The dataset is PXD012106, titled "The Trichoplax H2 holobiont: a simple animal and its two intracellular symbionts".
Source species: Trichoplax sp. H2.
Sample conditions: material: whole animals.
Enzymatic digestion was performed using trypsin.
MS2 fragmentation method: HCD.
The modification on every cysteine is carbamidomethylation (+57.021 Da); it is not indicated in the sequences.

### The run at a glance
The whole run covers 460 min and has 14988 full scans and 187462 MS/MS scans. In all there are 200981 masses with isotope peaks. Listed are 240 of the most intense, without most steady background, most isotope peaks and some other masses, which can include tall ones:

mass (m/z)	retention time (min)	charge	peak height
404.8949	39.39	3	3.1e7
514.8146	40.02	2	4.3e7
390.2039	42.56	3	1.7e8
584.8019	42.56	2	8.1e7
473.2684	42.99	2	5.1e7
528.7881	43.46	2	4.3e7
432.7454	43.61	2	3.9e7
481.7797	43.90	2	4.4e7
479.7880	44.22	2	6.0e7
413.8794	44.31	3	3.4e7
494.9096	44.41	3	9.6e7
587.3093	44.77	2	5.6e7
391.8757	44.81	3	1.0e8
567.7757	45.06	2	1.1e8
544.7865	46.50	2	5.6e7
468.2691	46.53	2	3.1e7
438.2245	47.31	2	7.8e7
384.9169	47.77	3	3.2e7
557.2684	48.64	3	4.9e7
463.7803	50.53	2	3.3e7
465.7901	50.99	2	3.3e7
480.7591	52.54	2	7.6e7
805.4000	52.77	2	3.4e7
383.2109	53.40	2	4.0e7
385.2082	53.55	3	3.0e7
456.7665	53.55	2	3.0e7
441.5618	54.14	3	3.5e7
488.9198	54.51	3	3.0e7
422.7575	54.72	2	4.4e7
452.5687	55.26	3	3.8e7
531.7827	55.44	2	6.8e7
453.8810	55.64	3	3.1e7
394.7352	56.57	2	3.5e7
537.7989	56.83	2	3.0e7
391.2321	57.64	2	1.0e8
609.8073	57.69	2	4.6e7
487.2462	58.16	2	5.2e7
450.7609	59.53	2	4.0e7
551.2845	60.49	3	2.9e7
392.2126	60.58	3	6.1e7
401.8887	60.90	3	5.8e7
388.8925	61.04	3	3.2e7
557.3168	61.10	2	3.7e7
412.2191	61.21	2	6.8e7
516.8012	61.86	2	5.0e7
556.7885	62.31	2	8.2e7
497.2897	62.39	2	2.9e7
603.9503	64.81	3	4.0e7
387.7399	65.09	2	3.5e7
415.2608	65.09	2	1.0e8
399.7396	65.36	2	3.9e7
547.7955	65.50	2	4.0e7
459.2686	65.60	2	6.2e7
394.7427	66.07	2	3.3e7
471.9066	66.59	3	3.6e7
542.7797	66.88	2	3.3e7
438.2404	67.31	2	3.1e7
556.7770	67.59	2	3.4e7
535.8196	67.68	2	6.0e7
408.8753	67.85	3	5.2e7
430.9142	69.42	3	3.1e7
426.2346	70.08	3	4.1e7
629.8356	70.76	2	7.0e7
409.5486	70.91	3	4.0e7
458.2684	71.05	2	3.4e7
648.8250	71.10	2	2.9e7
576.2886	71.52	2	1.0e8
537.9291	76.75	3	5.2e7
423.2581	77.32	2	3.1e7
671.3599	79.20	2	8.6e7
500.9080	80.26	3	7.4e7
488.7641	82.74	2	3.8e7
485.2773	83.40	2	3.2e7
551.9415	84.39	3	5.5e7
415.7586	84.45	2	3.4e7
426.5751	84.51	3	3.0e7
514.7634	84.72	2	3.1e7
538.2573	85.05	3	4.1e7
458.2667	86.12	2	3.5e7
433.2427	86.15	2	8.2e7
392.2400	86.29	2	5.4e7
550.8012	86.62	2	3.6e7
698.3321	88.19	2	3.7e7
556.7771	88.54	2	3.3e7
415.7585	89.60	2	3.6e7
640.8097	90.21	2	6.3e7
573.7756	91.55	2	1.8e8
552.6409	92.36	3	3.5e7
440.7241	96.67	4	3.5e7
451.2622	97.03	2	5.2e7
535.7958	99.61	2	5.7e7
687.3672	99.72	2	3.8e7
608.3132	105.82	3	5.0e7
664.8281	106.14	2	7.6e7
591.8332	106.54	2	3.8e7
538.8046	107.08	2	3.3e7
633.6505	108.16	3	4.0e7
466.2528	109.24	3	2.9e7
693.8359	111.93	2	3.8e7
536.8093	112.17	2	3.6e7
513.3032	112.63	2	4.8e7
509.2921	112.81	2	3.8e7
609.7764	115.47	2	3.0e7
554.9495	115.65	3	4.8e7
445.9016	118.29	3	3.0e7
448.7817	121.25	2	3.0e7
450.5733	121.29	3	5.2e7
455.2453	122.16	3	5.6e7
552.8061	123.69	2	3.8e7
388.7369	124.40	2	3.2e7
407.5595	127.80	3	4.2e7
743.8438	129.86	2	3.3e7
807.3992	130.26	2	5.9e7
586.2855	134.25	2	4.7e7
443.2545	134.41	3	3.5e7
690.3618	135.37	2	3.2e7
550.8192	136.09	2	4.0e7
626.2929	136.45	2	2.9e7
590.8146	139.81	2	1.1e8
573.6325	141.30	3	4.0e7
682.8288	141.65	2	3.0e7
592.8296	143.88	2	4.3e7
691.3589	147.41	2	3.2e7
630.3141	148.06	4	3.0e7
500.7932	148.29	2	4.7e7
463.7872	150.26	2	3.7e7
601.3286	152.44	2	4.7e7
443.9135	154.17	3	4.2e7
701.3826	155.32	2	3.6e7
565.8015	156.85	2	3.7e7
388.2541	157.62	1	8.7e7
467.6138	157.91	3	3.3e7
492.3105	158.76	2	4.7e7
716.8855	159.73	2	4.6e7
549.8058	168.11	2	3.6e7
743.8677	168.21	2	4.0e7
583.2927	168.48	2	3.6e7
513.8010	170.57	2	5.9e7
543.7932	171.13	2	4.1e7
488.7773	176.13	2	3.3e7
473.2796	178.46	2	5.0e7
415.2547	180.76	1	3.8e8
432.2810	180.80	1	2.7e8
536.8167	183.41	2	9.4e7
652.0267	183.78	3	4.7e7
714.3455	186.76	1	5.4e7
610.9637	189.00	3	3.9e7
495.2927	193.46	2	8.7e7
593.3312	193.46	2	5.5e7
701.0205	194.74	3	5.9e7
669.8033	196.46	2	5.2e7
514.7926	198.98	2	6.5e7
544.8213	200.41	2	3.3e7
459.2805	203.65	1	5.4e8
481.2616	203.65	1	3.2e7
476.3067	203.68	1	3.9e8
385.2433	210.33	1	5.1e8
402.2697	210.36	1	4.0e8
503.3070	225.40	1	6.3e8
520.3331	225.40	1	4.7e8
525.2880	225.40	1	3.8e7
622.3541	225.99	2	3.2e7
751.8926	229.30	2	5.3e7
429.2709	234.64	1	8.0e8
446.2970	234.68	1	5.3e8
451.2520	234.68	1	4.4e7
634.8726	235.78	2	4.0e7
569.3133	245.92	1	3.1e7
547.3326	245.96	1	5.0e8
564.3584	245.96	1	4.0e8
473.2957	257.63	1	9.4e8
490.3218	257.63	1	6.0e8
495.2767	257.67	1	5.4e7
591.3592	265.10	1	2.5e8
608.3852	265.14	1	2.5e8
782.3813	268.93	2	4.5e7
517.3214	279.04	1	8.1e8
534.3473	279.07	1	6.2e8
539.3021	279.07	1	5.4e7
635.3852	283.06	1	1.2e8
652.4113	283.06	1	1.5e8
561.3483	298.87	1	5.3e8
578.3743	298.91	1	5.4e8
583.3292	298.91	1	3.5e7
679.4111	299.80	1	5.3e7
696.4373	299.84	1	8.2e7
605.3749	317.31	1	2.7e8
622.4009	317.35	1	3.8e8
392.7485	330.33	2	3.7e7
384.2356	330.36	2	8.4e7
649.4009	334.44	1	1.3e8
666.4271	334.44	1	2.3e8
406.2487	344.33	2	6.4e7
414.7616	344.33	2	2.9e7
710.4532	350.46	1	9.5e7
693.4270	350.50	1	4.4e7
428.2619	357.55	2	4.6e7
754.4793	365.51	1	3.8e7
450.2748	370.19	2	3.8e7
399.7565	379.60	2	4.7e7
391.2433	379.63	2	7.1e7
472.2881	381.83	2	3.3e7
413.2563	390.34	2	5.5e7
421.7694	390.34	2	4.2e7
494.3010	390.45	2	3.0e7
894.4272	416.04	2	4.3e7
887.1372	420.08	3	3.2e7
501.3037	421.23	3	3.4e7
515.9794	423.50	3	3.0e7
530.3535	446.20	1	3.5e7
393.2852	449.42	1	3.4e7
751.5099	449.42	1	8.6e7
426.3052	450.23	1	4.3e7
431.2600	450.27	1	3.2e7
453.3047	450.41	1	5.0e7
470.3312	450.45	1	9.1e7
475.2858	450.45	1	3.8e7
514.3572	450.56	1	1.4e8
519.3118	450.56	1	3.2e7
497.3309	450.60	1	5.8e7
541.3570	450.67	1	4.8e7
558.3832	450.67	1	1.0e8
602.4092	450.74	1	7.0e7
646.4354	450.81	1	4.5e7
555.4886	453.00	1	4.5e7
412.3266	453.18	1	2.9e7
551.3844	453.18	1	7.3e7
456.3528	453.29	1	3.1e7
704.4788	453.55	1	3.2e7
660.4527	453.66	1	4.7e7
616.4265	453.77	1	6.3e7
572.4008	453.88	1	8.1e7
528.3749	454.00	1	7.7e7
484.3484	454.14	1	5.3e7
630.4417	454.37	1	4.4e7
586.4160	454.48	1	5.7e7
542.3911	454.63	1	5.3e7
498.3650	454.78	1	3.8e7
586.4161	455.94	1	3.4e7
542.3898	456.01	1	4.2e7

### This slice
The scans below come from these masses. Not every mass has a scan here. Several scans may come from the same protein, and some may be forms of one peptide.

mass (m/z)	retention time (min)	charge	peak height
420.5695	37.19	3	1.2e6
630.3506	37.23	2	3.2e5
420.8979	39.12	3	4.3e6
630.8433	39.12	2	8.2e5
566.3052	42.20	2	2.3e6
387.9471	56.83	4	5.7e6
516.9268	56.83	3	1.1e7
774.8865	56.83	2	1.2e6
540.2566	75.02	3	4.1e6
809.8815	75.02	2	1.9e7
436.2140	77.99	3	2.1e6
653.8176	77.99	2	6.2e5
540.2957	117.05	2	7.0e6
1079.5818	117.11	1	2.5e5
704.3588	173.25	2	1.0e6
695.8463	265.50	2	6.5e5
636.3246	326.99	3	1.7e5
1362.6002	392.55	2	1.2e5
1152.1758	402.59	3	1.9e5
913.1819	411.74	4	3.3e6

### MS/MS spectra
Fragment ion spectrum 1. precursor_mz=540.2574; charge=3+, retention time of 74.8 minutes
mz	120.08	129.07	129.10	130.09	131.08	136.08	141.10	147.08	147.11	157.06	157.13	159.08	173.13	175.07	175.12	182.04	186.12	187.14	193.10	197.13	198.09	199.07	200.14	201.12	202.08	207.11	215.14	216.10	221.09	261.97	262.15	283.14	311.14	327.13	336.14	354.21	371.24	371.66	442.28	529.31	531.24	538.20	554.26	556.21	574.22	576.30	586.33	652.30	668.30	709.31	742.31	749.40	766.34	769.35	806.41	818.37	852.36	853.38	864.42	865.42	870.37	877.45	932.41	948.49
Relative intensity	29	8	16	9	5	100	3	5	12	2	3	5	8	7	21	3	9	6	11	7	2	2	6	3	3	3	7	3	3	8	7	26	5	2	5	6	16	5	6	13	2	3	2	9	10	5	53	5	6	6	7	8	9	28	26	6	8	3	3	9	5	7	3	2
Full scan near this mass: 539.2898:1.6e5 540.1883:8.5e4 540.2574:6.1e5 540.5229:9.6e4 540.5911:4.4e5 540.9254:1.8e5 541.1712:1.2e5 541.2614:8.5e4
Top candidate: SSGGGGGGGPAAGYGSAPVR [0.99]
From: RRM domain-containing protein (TRIADDRAFT_63986, B3S0L3, Trichoplax adhaerens)
Ion assignments: 136.08 = Y immonium, 586.33 = y6, 806.41 = y8, 175.12 = y1, 371.24 = y3, 529.31 = y5, 193.10 = int GY-28, 574.22 = b9, 186.12 = y3(2+), 556.21 = b9-18, 129.07 = int AG, 852.36 = b13-18, 749.40 = y7, 197.13 = int PV, 877.45 = y9, 742.31 = b11, 175.07 = b2, 354.21 = y3-17, 442.28 = y4, 147.08 = a2, 159.08 = int SA, 870.37 = b13, 131.08 = int SA-28, 221.09 = int GY, 202.08 = int SGG, 216.10 = int GSA, 948.49 = y10, 198.09 = int GSA-18, 157.06 = b2-18

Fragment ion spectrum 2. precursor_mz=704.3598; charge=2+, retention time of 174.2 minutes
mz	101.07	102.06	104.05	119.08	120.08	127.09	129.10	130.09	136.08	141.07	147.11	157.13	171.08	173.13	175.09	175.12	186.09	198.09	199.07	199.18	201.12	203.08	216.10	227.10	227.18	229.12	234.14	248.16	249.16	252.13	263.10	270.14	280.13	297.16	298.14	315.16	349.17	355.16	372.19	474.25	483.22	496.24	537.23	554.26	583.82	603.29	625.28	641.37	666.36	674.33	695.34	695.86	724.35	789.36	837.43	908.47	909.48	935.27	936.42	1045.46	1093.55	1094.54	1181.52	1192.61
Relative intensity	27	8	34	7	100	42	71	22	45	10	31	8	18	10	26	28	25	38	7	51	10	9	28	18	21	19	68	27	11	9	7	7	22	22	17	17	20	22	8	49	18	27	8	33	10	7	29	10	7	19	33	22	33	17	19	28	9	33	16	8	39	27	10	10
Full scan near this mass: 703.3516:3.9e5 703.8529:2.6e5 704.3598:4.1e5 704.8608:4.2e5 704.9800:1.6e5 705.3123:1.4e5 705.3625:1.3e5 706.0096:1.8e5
Top candidate: QSVGQAIVEFDSK [0.99]
From: RRM domain-containing protein (TRIADDRAFT_63986, B3S0L3, Trichoplax adhaerens)
Ion assignments: 120.08 = F immonium, 129.10 = y1-18, 234.14 = y2, 1093.55 = y10, 198.09 = b2-18, 724.35 = y6, 554.26 = b6-17, 147.11 = y1, 625.28 = y5, 216.10 = b2, 908.47 = y8, 101.07 = a1, 496.24 = y4, 186.09 = int GQ, 130.09 = y1-17, 297.16 = b3-18, 355.16 = b4-17, 349.17 = y3, 837.43 = y7, 229.12 = int VE, 483.22 = b5-17, 315.16 = b3, 298.14 = b3-17, 1192.61 = y11, 201.12 = int VE-28, 372.19 = b4, 102.06 = E immonium, 263.10 = int FD, 666.36 = b7-18, 199.07 = b2-17

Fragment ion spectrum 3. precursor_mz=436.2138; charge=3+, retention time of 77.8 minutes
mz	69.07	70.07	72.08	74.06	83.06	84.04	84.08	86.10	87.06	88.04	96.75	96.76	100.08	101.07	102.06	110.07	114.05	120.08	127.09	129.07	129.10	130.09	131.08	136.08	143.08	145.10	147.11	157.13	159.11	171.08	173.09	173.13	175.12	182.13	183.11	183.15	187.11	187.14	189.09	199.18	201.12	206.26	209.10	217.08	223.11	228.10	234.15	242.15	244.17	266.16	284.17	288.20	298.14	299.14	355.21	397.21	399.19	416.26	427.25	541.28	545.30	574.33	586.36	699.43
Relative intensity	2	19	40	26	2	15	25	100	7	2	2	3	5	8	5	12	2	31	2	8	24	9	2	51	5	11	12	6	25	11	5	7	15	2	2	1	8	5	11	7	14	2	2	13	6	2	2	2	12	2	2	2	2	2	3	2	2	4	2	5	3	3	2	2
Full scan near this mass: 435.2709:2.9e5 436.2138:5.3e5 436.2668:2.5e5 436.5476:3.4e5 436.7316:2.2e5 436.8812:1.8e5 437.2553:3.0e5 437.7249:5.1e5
Top candidate: TDISVSYADAHK [0.90]
From: RRM domain-containing protein (TRIADDRAFT_63986, B3S0L3, Trichoplax adhaerens)
Ion assignments: 86.10 = L/I immonium, 136.08 = Y immonium, 72.08 = V immonium, 74.06 = y1(2+), 84.08 = K-17 immonium, 159.11 = int SV-28, 129.10 = y1-18, 201.12 = int IS, 217.08 = b2, 110.07 = H immonium, 147.11 = y1, 189.09 = a2, 130.09 = y1-17, 187.11 = int SV, 173.13 = int IS-28, 541.28 = y5, 355.21 = y3, 183.11 = int IS-18, 399.19 = b4-18, 284.17 = y2, 88.04 = D immonium, 266.16 = y2-18, 209.10 = int AH

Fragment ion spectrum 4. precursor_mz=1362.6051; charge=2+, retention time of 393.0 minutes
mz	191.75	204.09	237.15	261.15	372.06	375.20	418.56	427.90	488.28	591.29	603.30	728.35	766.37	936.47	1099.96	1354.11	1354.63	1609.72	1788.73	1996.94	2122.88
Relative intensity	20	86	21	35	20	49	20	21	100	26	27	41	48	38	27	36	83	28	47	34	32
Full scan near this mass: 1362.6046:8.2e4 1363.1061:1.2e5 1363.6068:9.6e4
Top candidate: GTFGFVEFDDSRDAEDAVYDLNNK [0.90]
From: RRM domain-containing protein (TRIADDRAFT_63986, B3S0L3, Trichoplax adhaerens)
Ion assignments: 488.28 = y4, 375.20 = y3, 766.37 = y6, 1788.73 = b16, 936.47 = y8, 261.15 = y2, 1609.72 = y14, 603.30 = y5, 591.29 = b6-18

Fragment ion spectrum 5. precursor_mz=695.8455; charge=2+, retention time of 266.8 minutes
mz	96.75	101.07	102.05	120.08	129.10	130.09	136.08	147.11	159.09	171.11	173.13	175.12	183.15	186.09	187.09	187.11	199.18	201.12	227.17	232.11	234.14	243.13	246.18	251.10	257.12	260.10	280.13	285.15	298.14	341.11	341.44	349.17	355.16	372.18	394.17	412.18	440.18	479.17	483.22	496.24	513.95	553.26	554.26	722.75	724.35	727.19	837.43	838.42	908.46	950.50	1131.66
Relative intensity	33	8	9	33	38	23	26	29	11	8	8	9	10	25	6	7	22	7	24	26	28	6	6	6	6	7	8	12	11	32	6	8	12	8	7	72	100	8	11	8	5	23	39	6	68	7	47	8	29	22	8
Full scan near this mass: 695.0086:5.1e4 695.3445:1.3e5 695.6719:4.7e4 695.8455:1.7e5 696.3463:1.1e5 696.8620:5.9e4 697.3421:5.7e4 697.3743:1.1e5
Against scan 2, the neutral mass is about 17.03 Da lighter. The peaks in common include scan 2's y1, y2, y3, y4, y6, y7 and y8. Shifted by that mass: that scan's b3 to 298.14, b4 to 355.16.
Top candidate: (pyro)-QSVGQAIVEFDSK [0.99]
From: RRM domain-containing protein (TRIADDRAFT_63986, B3S0L3, Trichoplax adhaerens)
Ion assignments: 724.35 = y6, 837.43 = y7, 554.26 = b6, 129.10 = y1-18, 120.08 = F immonium, 147.11 = y1, 908.46 = y8, 234.14 = y2, 130.09 = y1-17, 355.16 = b4, 285.15 = int VGQ, 483.22 = b5, 298.14 = b3, 102.05 = E immonium, 372.18 = int SVGQ, 349.17 = y3, 101.07 = Q immonium, 280.13 = b3-18, 496.24 = y4, 479.17 = int EFDS, 257.12 = int GQA

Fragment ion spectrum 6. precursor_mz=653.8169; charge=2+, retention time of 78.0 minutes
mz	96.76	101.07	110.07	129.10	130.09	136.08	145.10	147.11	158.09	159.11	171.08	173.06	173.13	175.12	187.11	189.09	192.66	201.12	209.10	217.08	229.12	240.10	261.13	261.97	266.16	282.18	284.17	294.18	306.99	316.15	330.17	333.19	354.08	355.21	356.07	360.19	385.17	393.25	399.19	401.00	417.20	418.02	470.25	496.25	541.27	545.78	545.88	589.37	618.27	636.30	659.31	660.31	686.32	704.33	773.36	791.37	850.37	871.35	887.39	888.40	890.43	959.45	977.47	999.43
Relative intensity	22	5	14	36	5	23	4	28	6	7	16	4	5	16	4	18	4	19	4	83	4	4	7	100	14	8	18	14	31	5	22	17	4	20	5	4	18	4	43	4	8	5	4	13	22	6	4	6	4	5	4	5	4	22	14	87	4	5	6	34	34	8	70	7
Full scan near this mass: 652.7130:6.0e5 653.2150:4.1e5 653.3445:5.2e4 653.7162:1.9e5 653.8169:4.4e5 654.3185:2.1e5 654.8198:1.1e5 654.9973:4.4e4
Same neutral mass as scan 3, in a different charge state and at about the same time. The peaks in common include that scan's b2, y1, y2, y3 and y5.
Top candidate: TDISVSYADAHK [0.99]
From: RRM domain-containing protein (TRIADDRAFT_63986, B3S0L3, Trichoplax adhaerens)
Ion assignments: 791.37 = y7, 217.08 = b2, 977.47 = y9, 399.19 = b4-18, 129.10 = y1-18, 890.43 = y8, 147.11 = y1, 136.08 = Y immonium, 330.17 = b3, 704.33 = y6, 541.27 = y5, 355.21 = y3, 201.12 = int IS, 284.17 = y2, 189.09 = a2, 266.16 = y2-18, 773.36 = y7-18, 110.07 = H immonium, 417.20 = b4, 959.45 = y9-18, 159.11 = int SV-28, 545.78 = y10(2+), 130.09 = y1-17, 173.13 = int IS-28, 209.10 = int AH, 187.11 = int SV, 686.32 = y6-18, 229.12 = int DI

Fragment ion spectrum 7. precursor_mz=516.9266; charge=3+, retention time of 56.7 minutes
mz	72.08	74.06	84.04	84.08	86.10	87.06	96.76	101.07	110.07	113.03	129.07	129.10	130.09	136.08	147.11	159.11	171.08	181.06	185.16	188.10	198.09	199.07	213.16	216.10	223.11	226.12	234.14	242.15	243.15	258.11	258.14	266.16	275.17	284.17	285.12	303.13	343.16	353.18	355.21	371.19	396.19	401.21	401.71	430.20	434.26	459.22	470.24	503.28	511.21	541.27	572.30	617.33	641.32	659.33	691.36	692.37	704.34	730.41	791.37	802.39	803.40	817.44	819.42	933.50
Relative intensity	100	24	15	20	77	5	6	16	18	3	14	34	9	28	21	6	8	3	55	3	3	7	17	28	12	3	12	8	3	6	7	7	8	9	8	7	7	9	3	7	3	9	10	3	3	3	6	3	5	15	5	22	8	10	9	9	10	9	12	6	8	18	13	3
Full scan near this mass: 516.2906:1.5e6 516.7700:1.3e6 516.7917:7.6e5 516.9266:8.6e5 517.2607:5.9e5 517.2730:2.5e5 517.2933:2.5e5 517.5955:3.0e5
Relative to scan 3, the neutral mass is about 242.14 Da heavier. Recurring here: that scan's y1, y1(2+), y2, y3 and y5. Shifted by that mass: scan 3's b2 to 459.22 (b4 here).
Top candidate: NKTDISVSYADAHK [0.99]
From: RRM domain-containing protein (TRIADDRAFT_63986, B3S0L3, Trichoplax adhaerens)
Ion assignments: 72.08 = V immonium, 86.10 = L/I immonium, 129.10 = y1-18, 136.08 = Y immonium, 74.06 = y1(2+), 147.11 = y1, 84.08 = K-17 immonium, 110.07 = H immonium, 541.27 = y5, 791.37 = y7, 704.34 = y6, 659.33 = b6, 130.09 = y1-17, 284.17 = y2, 641.32 = b6-18, 371.19 = b7-17(2+), 266.16 = y2-18, 470.24 = y4, 258.11 = int ADA, 87.06 = a1, 572.30 = b5, 355.21 = y3, 459.22 = b4, 243.15 = b2, 396.19 = y7(2+), 226.12 = b2-17

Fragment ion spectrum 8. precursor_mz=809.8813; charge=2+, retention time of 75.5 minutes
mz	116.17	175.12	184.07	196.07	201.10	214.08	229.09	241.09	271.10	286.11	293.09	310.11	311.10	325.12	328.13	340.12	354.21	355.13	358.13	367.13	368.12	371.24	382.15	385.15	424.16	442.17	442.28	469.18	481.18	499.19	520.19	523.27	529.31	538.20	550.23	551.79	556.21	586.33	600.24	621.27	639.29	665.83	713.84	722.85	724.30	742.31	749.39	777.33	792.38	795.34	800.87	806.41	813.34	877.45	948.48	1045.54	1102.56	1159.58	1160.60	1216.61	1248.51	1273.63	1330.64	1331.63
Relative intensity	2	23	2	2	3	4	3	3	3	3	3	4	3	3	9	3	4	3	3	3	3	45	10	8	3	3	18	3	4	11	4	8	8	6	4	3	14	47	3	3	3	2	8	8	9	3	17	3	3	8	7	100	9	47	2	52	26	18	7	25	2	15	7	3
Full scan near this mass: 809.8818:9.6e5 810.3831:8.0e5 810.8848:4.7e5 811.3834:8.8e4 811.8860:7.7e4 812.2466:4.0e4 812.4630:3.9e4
The same neutral mass as scan 1, at another charge. The peaks in common include scan 1's y3, y4, y5, y6, y7, y8, y9 and y10.
Top candidate: SSGGGGGGGPAAGYGSAPVR [0.99]
From: RRM domain-containing protein (TRIADDRAFT_63986, B3S0L3, Trichoplax adhaerens)
Ion assignments: 806.41 = y8, 1045.54 = y11, 586.33 = y6, 877.45 = y9, 371.24 = y3, 1102.56 = y12, 1216.61 = y14, 175.12 = y1, 1159.58 = y13, 442.28 = y4, 749.39 = y7, 1273.63 = y15, 556.21 = b9-18, 499.19 = b8-18, 813.34 = b12, 328.13 = b5-18, 724.30 = b11-18, 385.15 = b6-18, 713.84 = y18-18(2+), 529.31 = y5, 523.27 = y11(2+), 722.85 = y18(2+), 795.34 = b12-18, 1330.64 = y16, 800.87 = parent-18(2+), 214.08 = b3-18, 354.21 = y3-17, 442.17 = b7-18, 229.09 = int GGGG, 742.31 = b11, 551.79 = y12(2+), 271.10 = b4-18, 948.48 = y10, 665.83 = y16(2+), 1248.51 = b17

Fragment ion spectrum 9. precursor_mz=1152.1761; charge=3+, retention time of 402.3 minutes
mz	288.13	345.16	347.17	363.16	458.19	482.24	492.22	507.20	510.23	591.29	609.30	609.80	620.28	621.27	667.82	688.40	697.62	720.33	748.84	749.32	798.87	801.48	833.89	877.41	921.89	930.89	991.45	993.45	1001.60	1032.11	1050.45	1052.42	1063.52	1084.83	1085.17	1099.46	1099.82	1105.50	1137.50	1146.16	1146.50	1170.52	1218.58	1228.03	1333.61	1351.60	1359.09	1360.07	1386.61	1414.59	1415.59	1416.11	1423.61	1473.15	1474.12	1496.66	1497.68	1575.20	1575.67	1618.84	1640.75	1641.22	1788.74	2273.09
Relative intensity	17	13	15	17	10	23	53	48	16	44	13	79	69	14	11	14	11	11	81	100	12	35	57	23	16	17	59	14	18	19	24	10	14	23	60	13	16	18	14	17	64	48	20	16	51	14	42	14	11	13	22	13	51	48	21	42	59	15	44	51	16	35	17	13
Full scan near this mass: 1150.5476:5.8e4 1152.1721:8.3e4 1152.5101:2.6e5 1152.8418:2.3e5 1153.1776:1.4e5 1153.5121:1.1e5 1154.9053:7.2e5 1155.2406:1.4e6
Relative to scan 4, the neutral mass is about 730.31 Da heavier. The peaks in common include that scan's b16. Shifted by that mass: that scan's y2 to 991.45 (y8 here), y3 to 1105.50 (y9 here), y4 to 1218.58 (y10 here), y5 to 1333.61 (y11 here), y6 to 1496.66 (y12 here).
Top candidate: GTFGFVEFDDSRDAEDAVYDLNNKELCGDR [0.99]
From: RRM domain-containing protein (TRIADDRAFT_63986, B3S0L3, Trichoplax adhaerens)
Ion assignments: 749.32 = y6, 748.84 = y12(2+), 609.80 = y10(2+), 620.28 = y5, 1146.50 = parent-17(3+), 1497.68 = y12 M+1, 991.45 = y8, 833.89 = y14(2+), 492.22 = b5-18, 1423.61 = y24(2+), 1333.61 = y11, 507.20 = y4, 1170.52 = y20(2+), 1473.15 = y25(2+), 591.29 = b6-18, 1359.09 = y23(2+), 1496.66 = y12, 1050.45 = y27(3+), 877.41 = y7, 482.24 = a5, 1218.58 = y10, 1105.50 = y9, 1788.74 = b16, 288.13 = b3-18, 1146.16 = parent-18(3+), 363.16 = b4, 1228.03 = y21(2+), 921.89 = b17-17(2+), 510.23 = b5, 1575.20 = y27(2+), 347.17 = y3, 1414.59 = y24-18(2+), 609.30 = b6, 345.16 = b4-18, 720.33 = b7-18

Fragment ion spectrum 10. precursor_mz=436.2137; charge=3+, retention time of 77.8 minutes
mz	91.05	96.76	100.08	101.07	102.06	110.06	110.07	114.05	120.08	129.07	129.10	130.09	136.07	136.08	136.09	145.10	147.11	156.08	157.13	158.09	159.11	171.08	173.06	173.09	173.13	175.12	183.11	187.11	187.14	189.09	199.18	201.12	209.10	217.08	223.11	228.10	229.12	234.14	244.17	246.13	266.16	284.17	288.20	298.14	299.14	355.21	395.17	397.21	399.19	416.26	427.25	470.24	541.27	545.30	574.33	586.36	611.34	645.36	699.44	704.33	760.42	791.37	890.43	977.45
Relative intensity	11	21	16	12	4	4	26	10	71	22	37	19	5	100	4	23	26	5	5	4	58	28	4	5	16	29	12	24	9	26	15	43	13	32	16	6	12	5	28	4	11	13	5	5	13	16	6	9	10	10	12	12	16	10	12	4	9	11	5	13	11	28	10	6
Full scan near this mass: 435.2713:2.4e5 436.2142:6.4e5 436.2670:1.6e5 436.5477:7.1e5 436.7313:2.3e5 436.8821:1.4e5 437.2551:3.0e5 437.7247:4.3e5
Same neutral mass as scan 6, in a different charge state and at about the same time. Shared peaks include scan 6's b2, y1, y2, y3, y5, y6, y7 and y8.
Top candidate: TDISVSYADAHK [0.99]
From: RRM domain-containing protein (TRIADDRAFT_63986, B3S0L3, Trichoplax adhaerens)
Ion assignments: 136.08 = Y immonium, 129.10 = y1-18, 217.08 = b2, 791.37 = y7, 147.11 = y1, 110.07 = H immonium, 189.09 = a2, 130.09 = y1-17, 541.27 = y5, 355.21 = y3, 704.33 = y6, 284.17 = y2, 470.24 = y4, 266.16 = y2-18, 399.19 = b4-18, 890.43 = y8, 395.17 = int ADAH

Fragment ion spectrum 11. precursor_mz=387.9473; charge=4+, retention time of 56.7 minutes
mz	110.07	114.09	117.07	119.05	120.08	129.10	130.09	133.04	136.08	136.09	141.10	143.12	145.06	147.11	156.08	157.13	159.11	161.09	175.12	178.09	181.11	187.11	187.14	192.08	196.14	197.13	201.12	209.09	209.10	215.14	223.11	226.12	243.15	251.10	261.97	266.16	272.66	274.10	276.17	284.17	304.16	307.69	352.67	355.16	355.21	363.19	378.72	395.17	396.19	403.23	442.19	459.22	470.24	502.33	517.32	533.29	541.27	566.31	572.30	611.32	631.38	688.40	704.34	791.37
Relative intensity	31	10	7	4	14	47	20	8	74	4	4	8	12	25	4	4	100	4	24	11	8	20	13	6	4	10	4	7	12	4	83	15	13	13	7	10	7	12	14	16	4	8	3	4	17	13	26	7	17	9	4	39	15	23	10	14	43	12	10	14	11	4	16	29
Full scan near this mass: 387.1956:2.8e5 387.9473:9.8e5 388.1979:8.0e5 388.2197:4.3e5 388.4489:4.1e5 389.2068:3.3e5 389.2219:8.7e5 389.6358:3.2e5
Same neutral mass as scan 7, at another charge and at about the same time. The peaks in common include that scan's y1, y2, y3, y4, y5, y6, y7 and y7(2+).
Top candidate: NKTDISVSYADAHK [0.99]
From: RRM domain-containing protein (TRIADDRAFT_63986, B3S0L3, Trichoplax adhaerens)
Ion assignments: 136.08 = Y immonium, 129.10 = y1-18, 541.27 = y5, 459.22 = b4, 110.07 = H immonium, 791.37 = y7, 147.11 = y1, 130.09 = y1-17, 396.19 = y7(2+), 355.21 = y3, 284.17 = y2, 704.34 = y6, 470.24 = y4, 226.12 = b2-17, 243.15 = b2, 572.30 = b5, 266.16 = y2-18, 395.17 = int ADAH, 442.19 = b4-17, 352.67 = y6(2+)

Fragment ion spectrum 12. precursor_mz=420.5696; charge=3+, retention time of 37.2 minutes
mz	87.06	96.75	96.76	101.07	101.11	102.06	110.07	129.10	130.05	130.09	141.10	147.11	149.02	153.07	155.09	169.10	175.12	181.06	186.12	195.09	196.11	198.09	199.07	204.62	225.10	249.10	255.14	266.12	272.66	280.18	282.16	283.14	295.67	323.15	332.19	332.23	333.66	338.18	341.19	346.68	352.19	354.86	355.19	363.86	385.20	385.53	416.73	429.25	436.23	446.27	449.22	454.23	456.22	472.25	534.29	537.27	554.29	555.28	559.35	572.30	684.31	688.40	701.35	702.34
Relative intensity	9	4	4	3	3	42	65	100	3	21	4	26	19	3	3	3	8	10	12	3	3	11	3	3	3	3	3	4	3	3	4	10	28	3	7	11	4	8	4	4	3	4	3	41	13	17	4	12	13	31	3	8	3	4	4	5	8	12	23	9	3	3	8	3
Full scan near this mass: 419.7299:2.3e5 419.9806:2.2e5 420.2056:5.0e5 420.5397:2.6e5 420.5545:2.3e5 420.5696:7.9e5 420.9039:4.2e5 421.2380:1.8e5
Top candidate: KLDNTEINGKK [0.99]
From: RRM domain-containing protein (TRIADDRAFT_63986, B3S0L3, Trichoplax adhaerens)
Ion assignments: 129.10 = y1-18, 102.06 = E immonium, 446.27 = y4, 147.11 = y1, 559.35 = y5, 130.09 = y1-17, 555.28 = b5-17, 429.25 = y4-17, 332.23 = y3, 87.06 = N immonium, 572.30 = b5, 701.35 = b6, 554.29 = b5-18, 454.23 = b4-17, 280.18 = y5(2+), 684.31 = b6-17, 456.22 = b8-17(2+), 688.40 = y6, 101.11 = a1

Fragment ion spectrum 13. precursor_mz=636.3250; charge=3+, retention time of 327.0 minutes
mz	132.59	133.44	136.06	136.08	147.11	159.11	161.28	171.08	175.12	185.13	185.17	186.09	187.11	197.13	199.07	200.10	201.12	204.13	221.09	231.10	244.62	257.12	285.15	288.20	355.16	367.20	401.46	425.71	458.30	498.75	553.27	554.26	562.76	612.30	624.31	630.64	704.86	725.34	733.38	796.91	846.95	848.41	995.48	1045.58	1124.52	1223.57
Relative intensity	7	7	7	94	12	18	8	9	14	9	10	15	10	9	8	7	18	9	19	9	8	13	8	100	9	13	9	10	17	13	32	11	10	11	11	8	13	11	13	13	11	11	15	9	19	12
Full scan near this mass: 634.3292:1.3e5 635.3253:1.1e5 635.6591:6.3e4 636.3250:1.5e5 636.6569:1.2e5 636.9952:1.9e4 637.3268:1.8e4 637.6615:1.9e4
Against scan 2, the neutral mass is about 499.25 Da heavier. Moved by the same mass: scan 2's y2 to 733.38 (y6 here), y3 to 848.41 (y7 here), y4 to 995.48 (y8 here), y5 to 1124.52 (y9 here), y6 to 1223.57 (y10 here).
Top candidate: QSVGQAIVEFDSKDDLR [0.90]
From: RRM domain-containing protein (TRIADDRAFT_63986, B3S0L3, Trichoplax adhaerens)
Ion assignments: 288.20 = y2, 553.27 = b6-18, 1124.52 = y9, 159.11 = int SV-28, 186.09 = int GQ, 995.48 = y8, 175.12 = y1, 257.12 = int GQA, 733.38 = y6, 796.91 = y14(2+), 367.20 = y6(2+), 1223.57 = y10, 848.41 = y7, 612.30 = y10(2+), 554.26 = b6-17, 562.76 = y9(2+), 187.11 = int SV, 355.16 = b4-17, 185.13 = int AI, 285.15 = int VGQ, 630.64 = parent-17(3+), 199.07 = b2-17, 200.10 = int QA

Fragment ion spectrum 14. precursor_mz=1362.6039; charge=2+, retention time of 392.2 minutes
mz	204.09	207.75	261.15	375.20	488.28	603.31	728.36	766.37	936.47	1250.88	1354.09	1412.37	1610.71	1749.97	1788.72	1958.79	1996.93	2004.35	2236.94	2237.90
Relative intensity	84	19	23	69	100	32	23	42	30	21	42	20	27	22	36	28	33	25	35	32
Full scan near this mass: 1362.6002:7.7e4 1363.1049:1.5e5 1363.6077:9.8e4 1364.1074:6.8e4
Same precursor as scan 4. Recurring here: scan 4's b16, y2, y3, y4, y5, y6 and y8.
Top candidate: GTFGFVEFDDSRDAEDAVYDLNNK [0.90]
From: RRM domain-containing protein (TRIADDRAFT_63986, B3S0L3, Trichoplax adhaerens)
Ion assignments: 488.28 = y4, 375.20 = y3, 766.37 = y6, 1354.09 = parent-17(2+), 1788.72 = b16, 2236.94 = b20, 603.31 = y5, 936.47 = y8, 1958.79 = b18, 261.15 = y2

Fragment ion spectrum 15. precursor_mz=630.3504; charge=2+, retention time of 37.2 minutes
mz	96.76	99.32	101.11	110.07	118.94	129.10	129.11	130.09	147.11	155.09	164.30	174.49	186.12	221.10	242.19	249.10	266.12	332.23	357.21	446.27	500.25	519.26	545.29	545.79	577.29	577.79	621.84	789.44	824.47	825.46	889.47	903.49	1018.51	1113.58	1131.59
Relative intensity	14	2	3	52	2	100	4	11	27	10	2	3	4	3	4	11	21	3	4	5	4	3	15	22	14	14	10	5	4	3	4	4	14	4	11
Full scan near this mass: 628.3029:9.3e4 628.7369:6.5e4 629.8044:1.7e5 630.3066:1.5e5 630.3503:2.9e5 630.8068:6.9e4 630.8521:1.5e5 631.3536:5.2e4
The same neutral mass as scan 12, at another charge and at about the same time. Recurring here: that scan's y1, y3 and y4.
Top candidate: KLDNTEINGKK [0.99]
From: RRM domain-containing protein (TRIADDRAFT_63986, B3S0L3, Trichoplax adhaerens)
Ion assignments: 129.10 = y1-18, 147.11 = y1, 1018.51 = y9, 130.09 = y1-17, 1131.59 = y10, 621.84 = parent-17(2+), 446.27 = y4, 789.44 = y7, 242.19 = b2, 903.49 = y8, 1113.58 = b10, 357.21 = b3, 101.11 = a1, 332.23 = y3

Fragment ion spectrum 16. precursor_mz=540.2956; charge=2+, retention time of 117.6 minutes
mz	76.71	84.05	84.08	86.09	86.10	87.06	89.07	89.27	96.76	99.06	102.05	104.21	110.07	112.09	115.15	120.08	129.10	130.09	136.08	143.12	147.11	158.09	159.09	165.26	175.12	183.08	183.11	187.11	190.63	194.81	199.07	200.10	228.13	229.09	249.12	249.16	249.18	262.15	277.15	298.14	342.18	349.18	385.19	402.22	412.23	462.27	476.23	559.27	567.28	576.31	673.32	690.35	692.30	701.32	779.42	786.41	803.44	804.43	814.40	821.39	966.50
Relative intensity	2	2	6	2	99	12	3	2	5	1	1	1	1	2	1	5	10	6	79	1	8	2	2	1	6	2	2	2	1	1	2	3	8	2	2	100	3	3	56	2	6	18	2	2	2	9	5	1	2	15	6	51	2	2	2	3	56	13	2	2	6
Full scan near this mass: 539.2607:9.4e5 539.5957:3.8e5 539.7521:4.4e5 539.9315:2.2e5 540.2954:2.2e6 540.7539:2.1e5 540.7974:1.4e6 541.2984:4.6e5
Top candidate: LYINNLSSR [0.99]
From: RRM domain-containing protein (TRIADDRAFT_63986, B3S0L3, Trichoplax adhaerens)
Ion assignments: 249.16 = a2, 86.10 = L/I immonium, 136.08 = Y immonium, 277.15 = b2, 803.44 = y7, 690.35 = y6, 349.18 = y3, 576.31 = y5, 87.06 = N immonium, 462.27 = y4, 228.13 = int IN, 966.50 = y8, 175.12 = y1, 342.18 = int INN, 673.32 = y6-17, 262.15 = y2, 786.41 = y7-17, 229.09 = int NN, 112.09 = R-17 immonium, 158.09 = y1-17, 402.22 = y7(2+)

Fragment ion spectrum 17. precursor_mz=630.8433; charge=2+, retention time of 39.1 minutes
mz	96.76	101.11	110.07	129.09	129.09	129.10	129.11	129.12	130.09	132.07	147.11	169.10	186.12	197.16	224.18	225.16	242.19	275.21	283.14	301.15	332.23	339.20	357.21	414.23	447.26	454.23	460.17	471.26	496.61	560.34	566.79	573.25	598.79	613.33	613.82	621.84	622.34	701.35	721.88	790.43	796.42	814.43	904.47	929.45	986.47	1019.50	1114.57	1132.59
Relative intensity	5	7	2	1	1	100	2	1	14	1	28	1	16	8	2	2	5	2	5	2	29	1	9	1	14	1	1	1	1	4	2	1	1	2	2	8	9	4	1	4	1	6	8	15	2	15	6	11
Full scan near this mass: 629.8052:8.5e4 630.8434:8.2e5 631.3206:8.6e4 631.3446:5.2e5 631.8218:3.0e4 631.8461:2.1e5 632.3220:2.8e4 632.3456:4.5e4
Compared with scan 12, the neutral mass is about 0.99 Da heavier. The peaks in common include that scan's b6, y1 and y3. Shifted by that mass: that scan's y4 to 447.26, y5 to 560.34.
Top candidate: KLDNTEIN(deam)GKK [0.99]
From: RRM domain-containing protein (TRIADDRAFT_63986, B3S0L3, Trichoplax adhaerens)
Ion assignments: 129.10 = y1-18, 332.23 = y3, 147.11 = y1, 186.12 = int GK, 1019.50 = y9, 929.45 = b8, 447.26 = y4, 130.09 = y1-17, 1132.59 = y10, 357.21 = b3, 622.34 = parent-17(2+), 621.84 = parent-18(2+), 904.47 = y8, 101.11 = a1, 1114.57 = b10, 814.43 = b7, 242.19 = b2, 701.35 = b6, 560.34 = y5, 790.43 = y7, 566.79 = y10(2+), 225.16 = b2-17, 224.18 = b2-18, 301.15 = int N(deam)GK, 275.21 = y2, 986.47 = b9, 454.23 = b4-17, 339.20 = b3-18, 471.26 = b4, 796.42 = b7-18, 460.17 = int DNTE, 414.23 = int IN(deam)GK

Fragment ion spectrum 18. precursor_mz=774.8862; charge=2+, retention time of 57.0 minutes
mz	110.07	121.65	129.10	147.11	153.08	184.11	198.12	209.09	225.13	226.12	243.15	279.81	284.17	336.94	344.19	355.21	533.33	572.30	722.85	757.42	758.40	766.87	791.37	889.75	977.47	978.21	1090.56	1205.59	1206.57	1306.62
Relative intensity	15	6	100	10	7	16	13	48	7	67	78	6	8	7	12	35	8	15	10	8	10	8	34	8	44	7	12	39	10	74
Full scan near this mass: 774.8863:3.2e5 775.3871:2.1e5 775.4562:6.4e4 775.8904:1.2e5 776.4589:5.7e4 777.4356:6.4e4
Same neutral mass as scan 7, in a different charge state and at about the same time. Recurring here: scan 7's b2, b5, y1, y2, y3 and y7.
Top candidate: NKTDISVSYADAHK [0.99]
From: RRM domain-containing protein (TRIADDRAFT_63986, B3S0L3, Trichoplax adhaerens)
Ion assignments: 129.10 = y1-18, 243.15 = b2, 1306.62 = y12, 226.12 = b2-17, 977.47 = y9, 1205.59 = y11, 355.21 = y3, 791.37 = y7, 110.07 = H immonium, 572.30 = b5, 1090.56 = y10, 344.19 = b3, 147.11 = y1, 758.40 = b7, 284.17 = y2, 225.13 = b2-18

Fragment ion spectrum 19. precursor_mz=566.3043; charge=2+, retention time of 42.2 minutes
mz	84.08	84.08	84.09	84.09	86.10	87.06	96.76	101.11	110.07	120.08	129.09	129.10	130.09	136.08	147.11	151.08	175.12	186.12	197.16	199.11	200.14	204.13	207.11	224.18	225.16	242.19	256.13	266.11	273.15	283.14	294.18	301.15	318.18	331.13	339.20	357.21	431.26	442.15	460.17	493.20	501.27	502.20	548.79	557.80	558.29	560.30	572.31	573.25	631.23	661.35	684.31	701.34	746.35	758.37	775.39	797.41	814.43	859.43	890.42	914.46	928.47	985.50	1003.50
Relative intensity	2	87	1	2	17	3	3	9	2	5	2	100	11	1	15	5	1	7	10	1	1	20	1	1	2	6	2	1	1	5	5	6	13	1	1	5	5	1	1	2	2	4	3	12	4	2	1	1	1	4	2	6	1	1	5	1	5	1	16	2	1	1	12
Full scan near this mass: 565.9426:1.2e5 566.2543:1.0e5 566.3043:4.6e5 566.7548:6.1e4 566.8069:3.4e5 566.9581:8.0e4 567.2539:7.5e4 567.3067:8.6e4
Compared with scan 15, the neutral mass is about 128.09 Da lighter. Recurring here: that scan's b2, b3 and y1. Shifted by that mass: that scan's b10 to 985.50 (b9 here), y3 to 204.13 (y2 here), y4 to 318.18 (y3 here), y7 to 661.35 (y6 here), y8 to 775.39 (y7 here).
Top candidate: KLDNTEINGK [0.99]
From: RRM domain-containing protein (TRIADDRAFT_63986, B3S0L3, Trichoplax adhaerens)
Ion assignments: 129.10 = y1-18, 84.08 = K-17 immonium, 204.13 = y2, 86.10 = L/I immonium, 890.42 = y8, 147.11 = y1, 318.18 = y3, 1003.50 = y9, 130.09 = y1-17, 101.11 = a1, 186.12 = y2-18, 242.19 = b2, 301.15 = y3-17, 701.34 = b6, 431.26 = y4, 775.39 = y7, 357.21 = b3, 814.43 = b7, 661.35 = y6, 87.06 = N immonium, 684.31 = b6-17, 560.30 = y5, 225.16 = b2-17, 224.18 = b2-18, 928.47 = b8, 985.50 = b9, 339.20 = b3-18, 758.37 = y7-17, 797.41 = b7-17, 572.31 = b5

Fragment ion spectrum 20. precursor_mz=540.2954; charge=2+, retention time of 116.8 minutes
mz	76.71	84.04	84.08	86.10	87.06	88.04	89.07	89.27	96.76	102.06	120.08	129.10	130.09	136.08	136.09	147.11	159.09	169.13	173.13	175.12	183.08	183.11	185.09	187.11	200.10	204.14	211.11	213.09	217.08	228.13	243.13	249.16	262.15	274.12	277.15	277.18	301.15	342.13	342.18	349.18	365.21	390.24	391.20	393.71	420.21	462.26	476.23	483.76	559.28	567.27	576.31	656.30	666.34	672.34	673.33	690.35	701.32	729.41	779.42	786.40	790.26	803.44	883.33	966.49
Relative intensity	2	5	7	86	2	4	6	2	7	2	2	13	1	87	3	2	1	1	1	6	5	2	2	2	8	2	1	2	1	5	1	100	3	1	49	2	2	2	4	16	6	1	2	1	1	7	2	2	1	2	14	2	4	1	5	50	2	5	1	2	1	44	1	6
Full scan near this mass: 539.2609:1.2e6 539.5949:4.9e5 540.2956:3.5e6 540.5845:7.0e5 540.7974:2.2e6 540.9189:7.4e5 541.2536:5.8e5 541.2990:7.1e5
The same precursor as scan 16. Recurring here: that scan's y1, y2, y3, y4, y5, y6, y7 and y8.
Top candidate: LYINNLSSR [0.99]
From: RRM domain-containing protein (TRIADDRAFT_63986, B3S0L3, Trichoplax adhaerens)
Ion assignments: 249.16 = a2, 136.08 = Y immonium, 86.10 = L/I immonium, 690.35 = y6, 277.15 = b2, 803.44 = y7, 349.18 = y3, 576.31 = y5, 462.26 = y4, 175.12 = y1, 966.49 = y8, 228.13 = int IN, 673.33 = y6-17, 342.18 = int INN, 262.15 = y2, 391.20 = int YIN, 786.40 = y7-17, 87.06 = N immonium, 483.76 = y8(2+), 559.28 = y5-17, 672.34 = y6-18, 390.24 = b3, 393.71 = y7-17(2+)

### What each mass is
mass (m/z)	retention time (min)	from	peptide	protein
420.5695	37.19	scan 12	KLDNTEINGKK	RRM domain-containing protein (B3S0L3)
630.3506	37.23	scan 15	KLDNTEINGKK	RRM domain-containing protein (B3S0L3)
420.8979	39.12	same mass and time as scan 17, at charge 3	KLDNTEIN(deam)GKK	RRM domain-containing protein (B3S0L3)
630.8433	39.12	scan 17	KLDNTEIN(deam)GKK	RRM domain-containing protein (B3S0L3)
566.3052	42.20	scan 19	KLDNTEINGK	RRM domain-containing protein (B3S0L3)
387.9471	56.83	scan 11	NKTDISVSYADAHK	RRM domain-containing protein (B3S0L3)
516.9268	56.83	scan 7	NKTDISVSYADAHK	RRM domain-containing protein (B3S0L3)
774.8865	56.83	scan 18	NKTDISVSYADAHK	RRM domain-containing protein (B3S0L3)
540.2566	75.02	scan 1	SSGGGGGGGPAAGYGSAPVR	RRM domain-containing protein (B3S0L3)
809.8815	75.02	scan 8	SSGGGGGGGPAAGYGSAPVR	RRM domain-containing protein (B3S0L3)
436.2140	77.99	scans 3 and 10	TDISVSYADAHK	RRM domain-containing protein (B3S0L3)
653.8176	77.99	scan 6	TDISVSYADAHK	RRM domain-containing protein (B3S0L3)
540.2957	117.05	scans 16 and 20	LYINNLSSR	RRM domain-containing protein (B3S0L3)
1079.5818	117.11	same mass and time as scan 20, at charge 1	LYINNLSSR	RRM domain-containing protein (B3S0L3)
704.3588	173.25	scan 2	QSVGQAIVEFDSK	RRM domain-containing protein (B3S0L3)
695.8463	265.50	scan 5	(pyro)-QSVGQAIVEFDSK	RRM domain-containing protein (B3S0L3)
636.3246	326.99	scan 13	QSVGQAIVEFDSKDDLR	RRM domain-containing protein (B3S0L3)
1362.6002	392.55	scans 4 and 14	GTFGFVEFDDSRDAEDAVYDLNNK	RRM domain-containing protein (B3S0L3)
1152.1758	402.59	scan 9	GTFGFVEFDDSRDAEDAVYDLNNKELCGDR	RRM domain-containing protein (B3S0L3)
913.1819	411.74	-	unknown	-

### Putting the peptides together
- Scans 1, 2, 3, 4, 5, 6, 7, 8, 9, 10, 11, 12, 13, 14, 15, 16, 17, 18, 19 and 20: 10 peptides of RRM domain-containing protein (TRIADDRAFT_63986, B3S0L3, Trichoplax adhaerens). These scans cover residues 35-64, 92-111, 116-124, 136-166 and 171-181 of its 263 residues.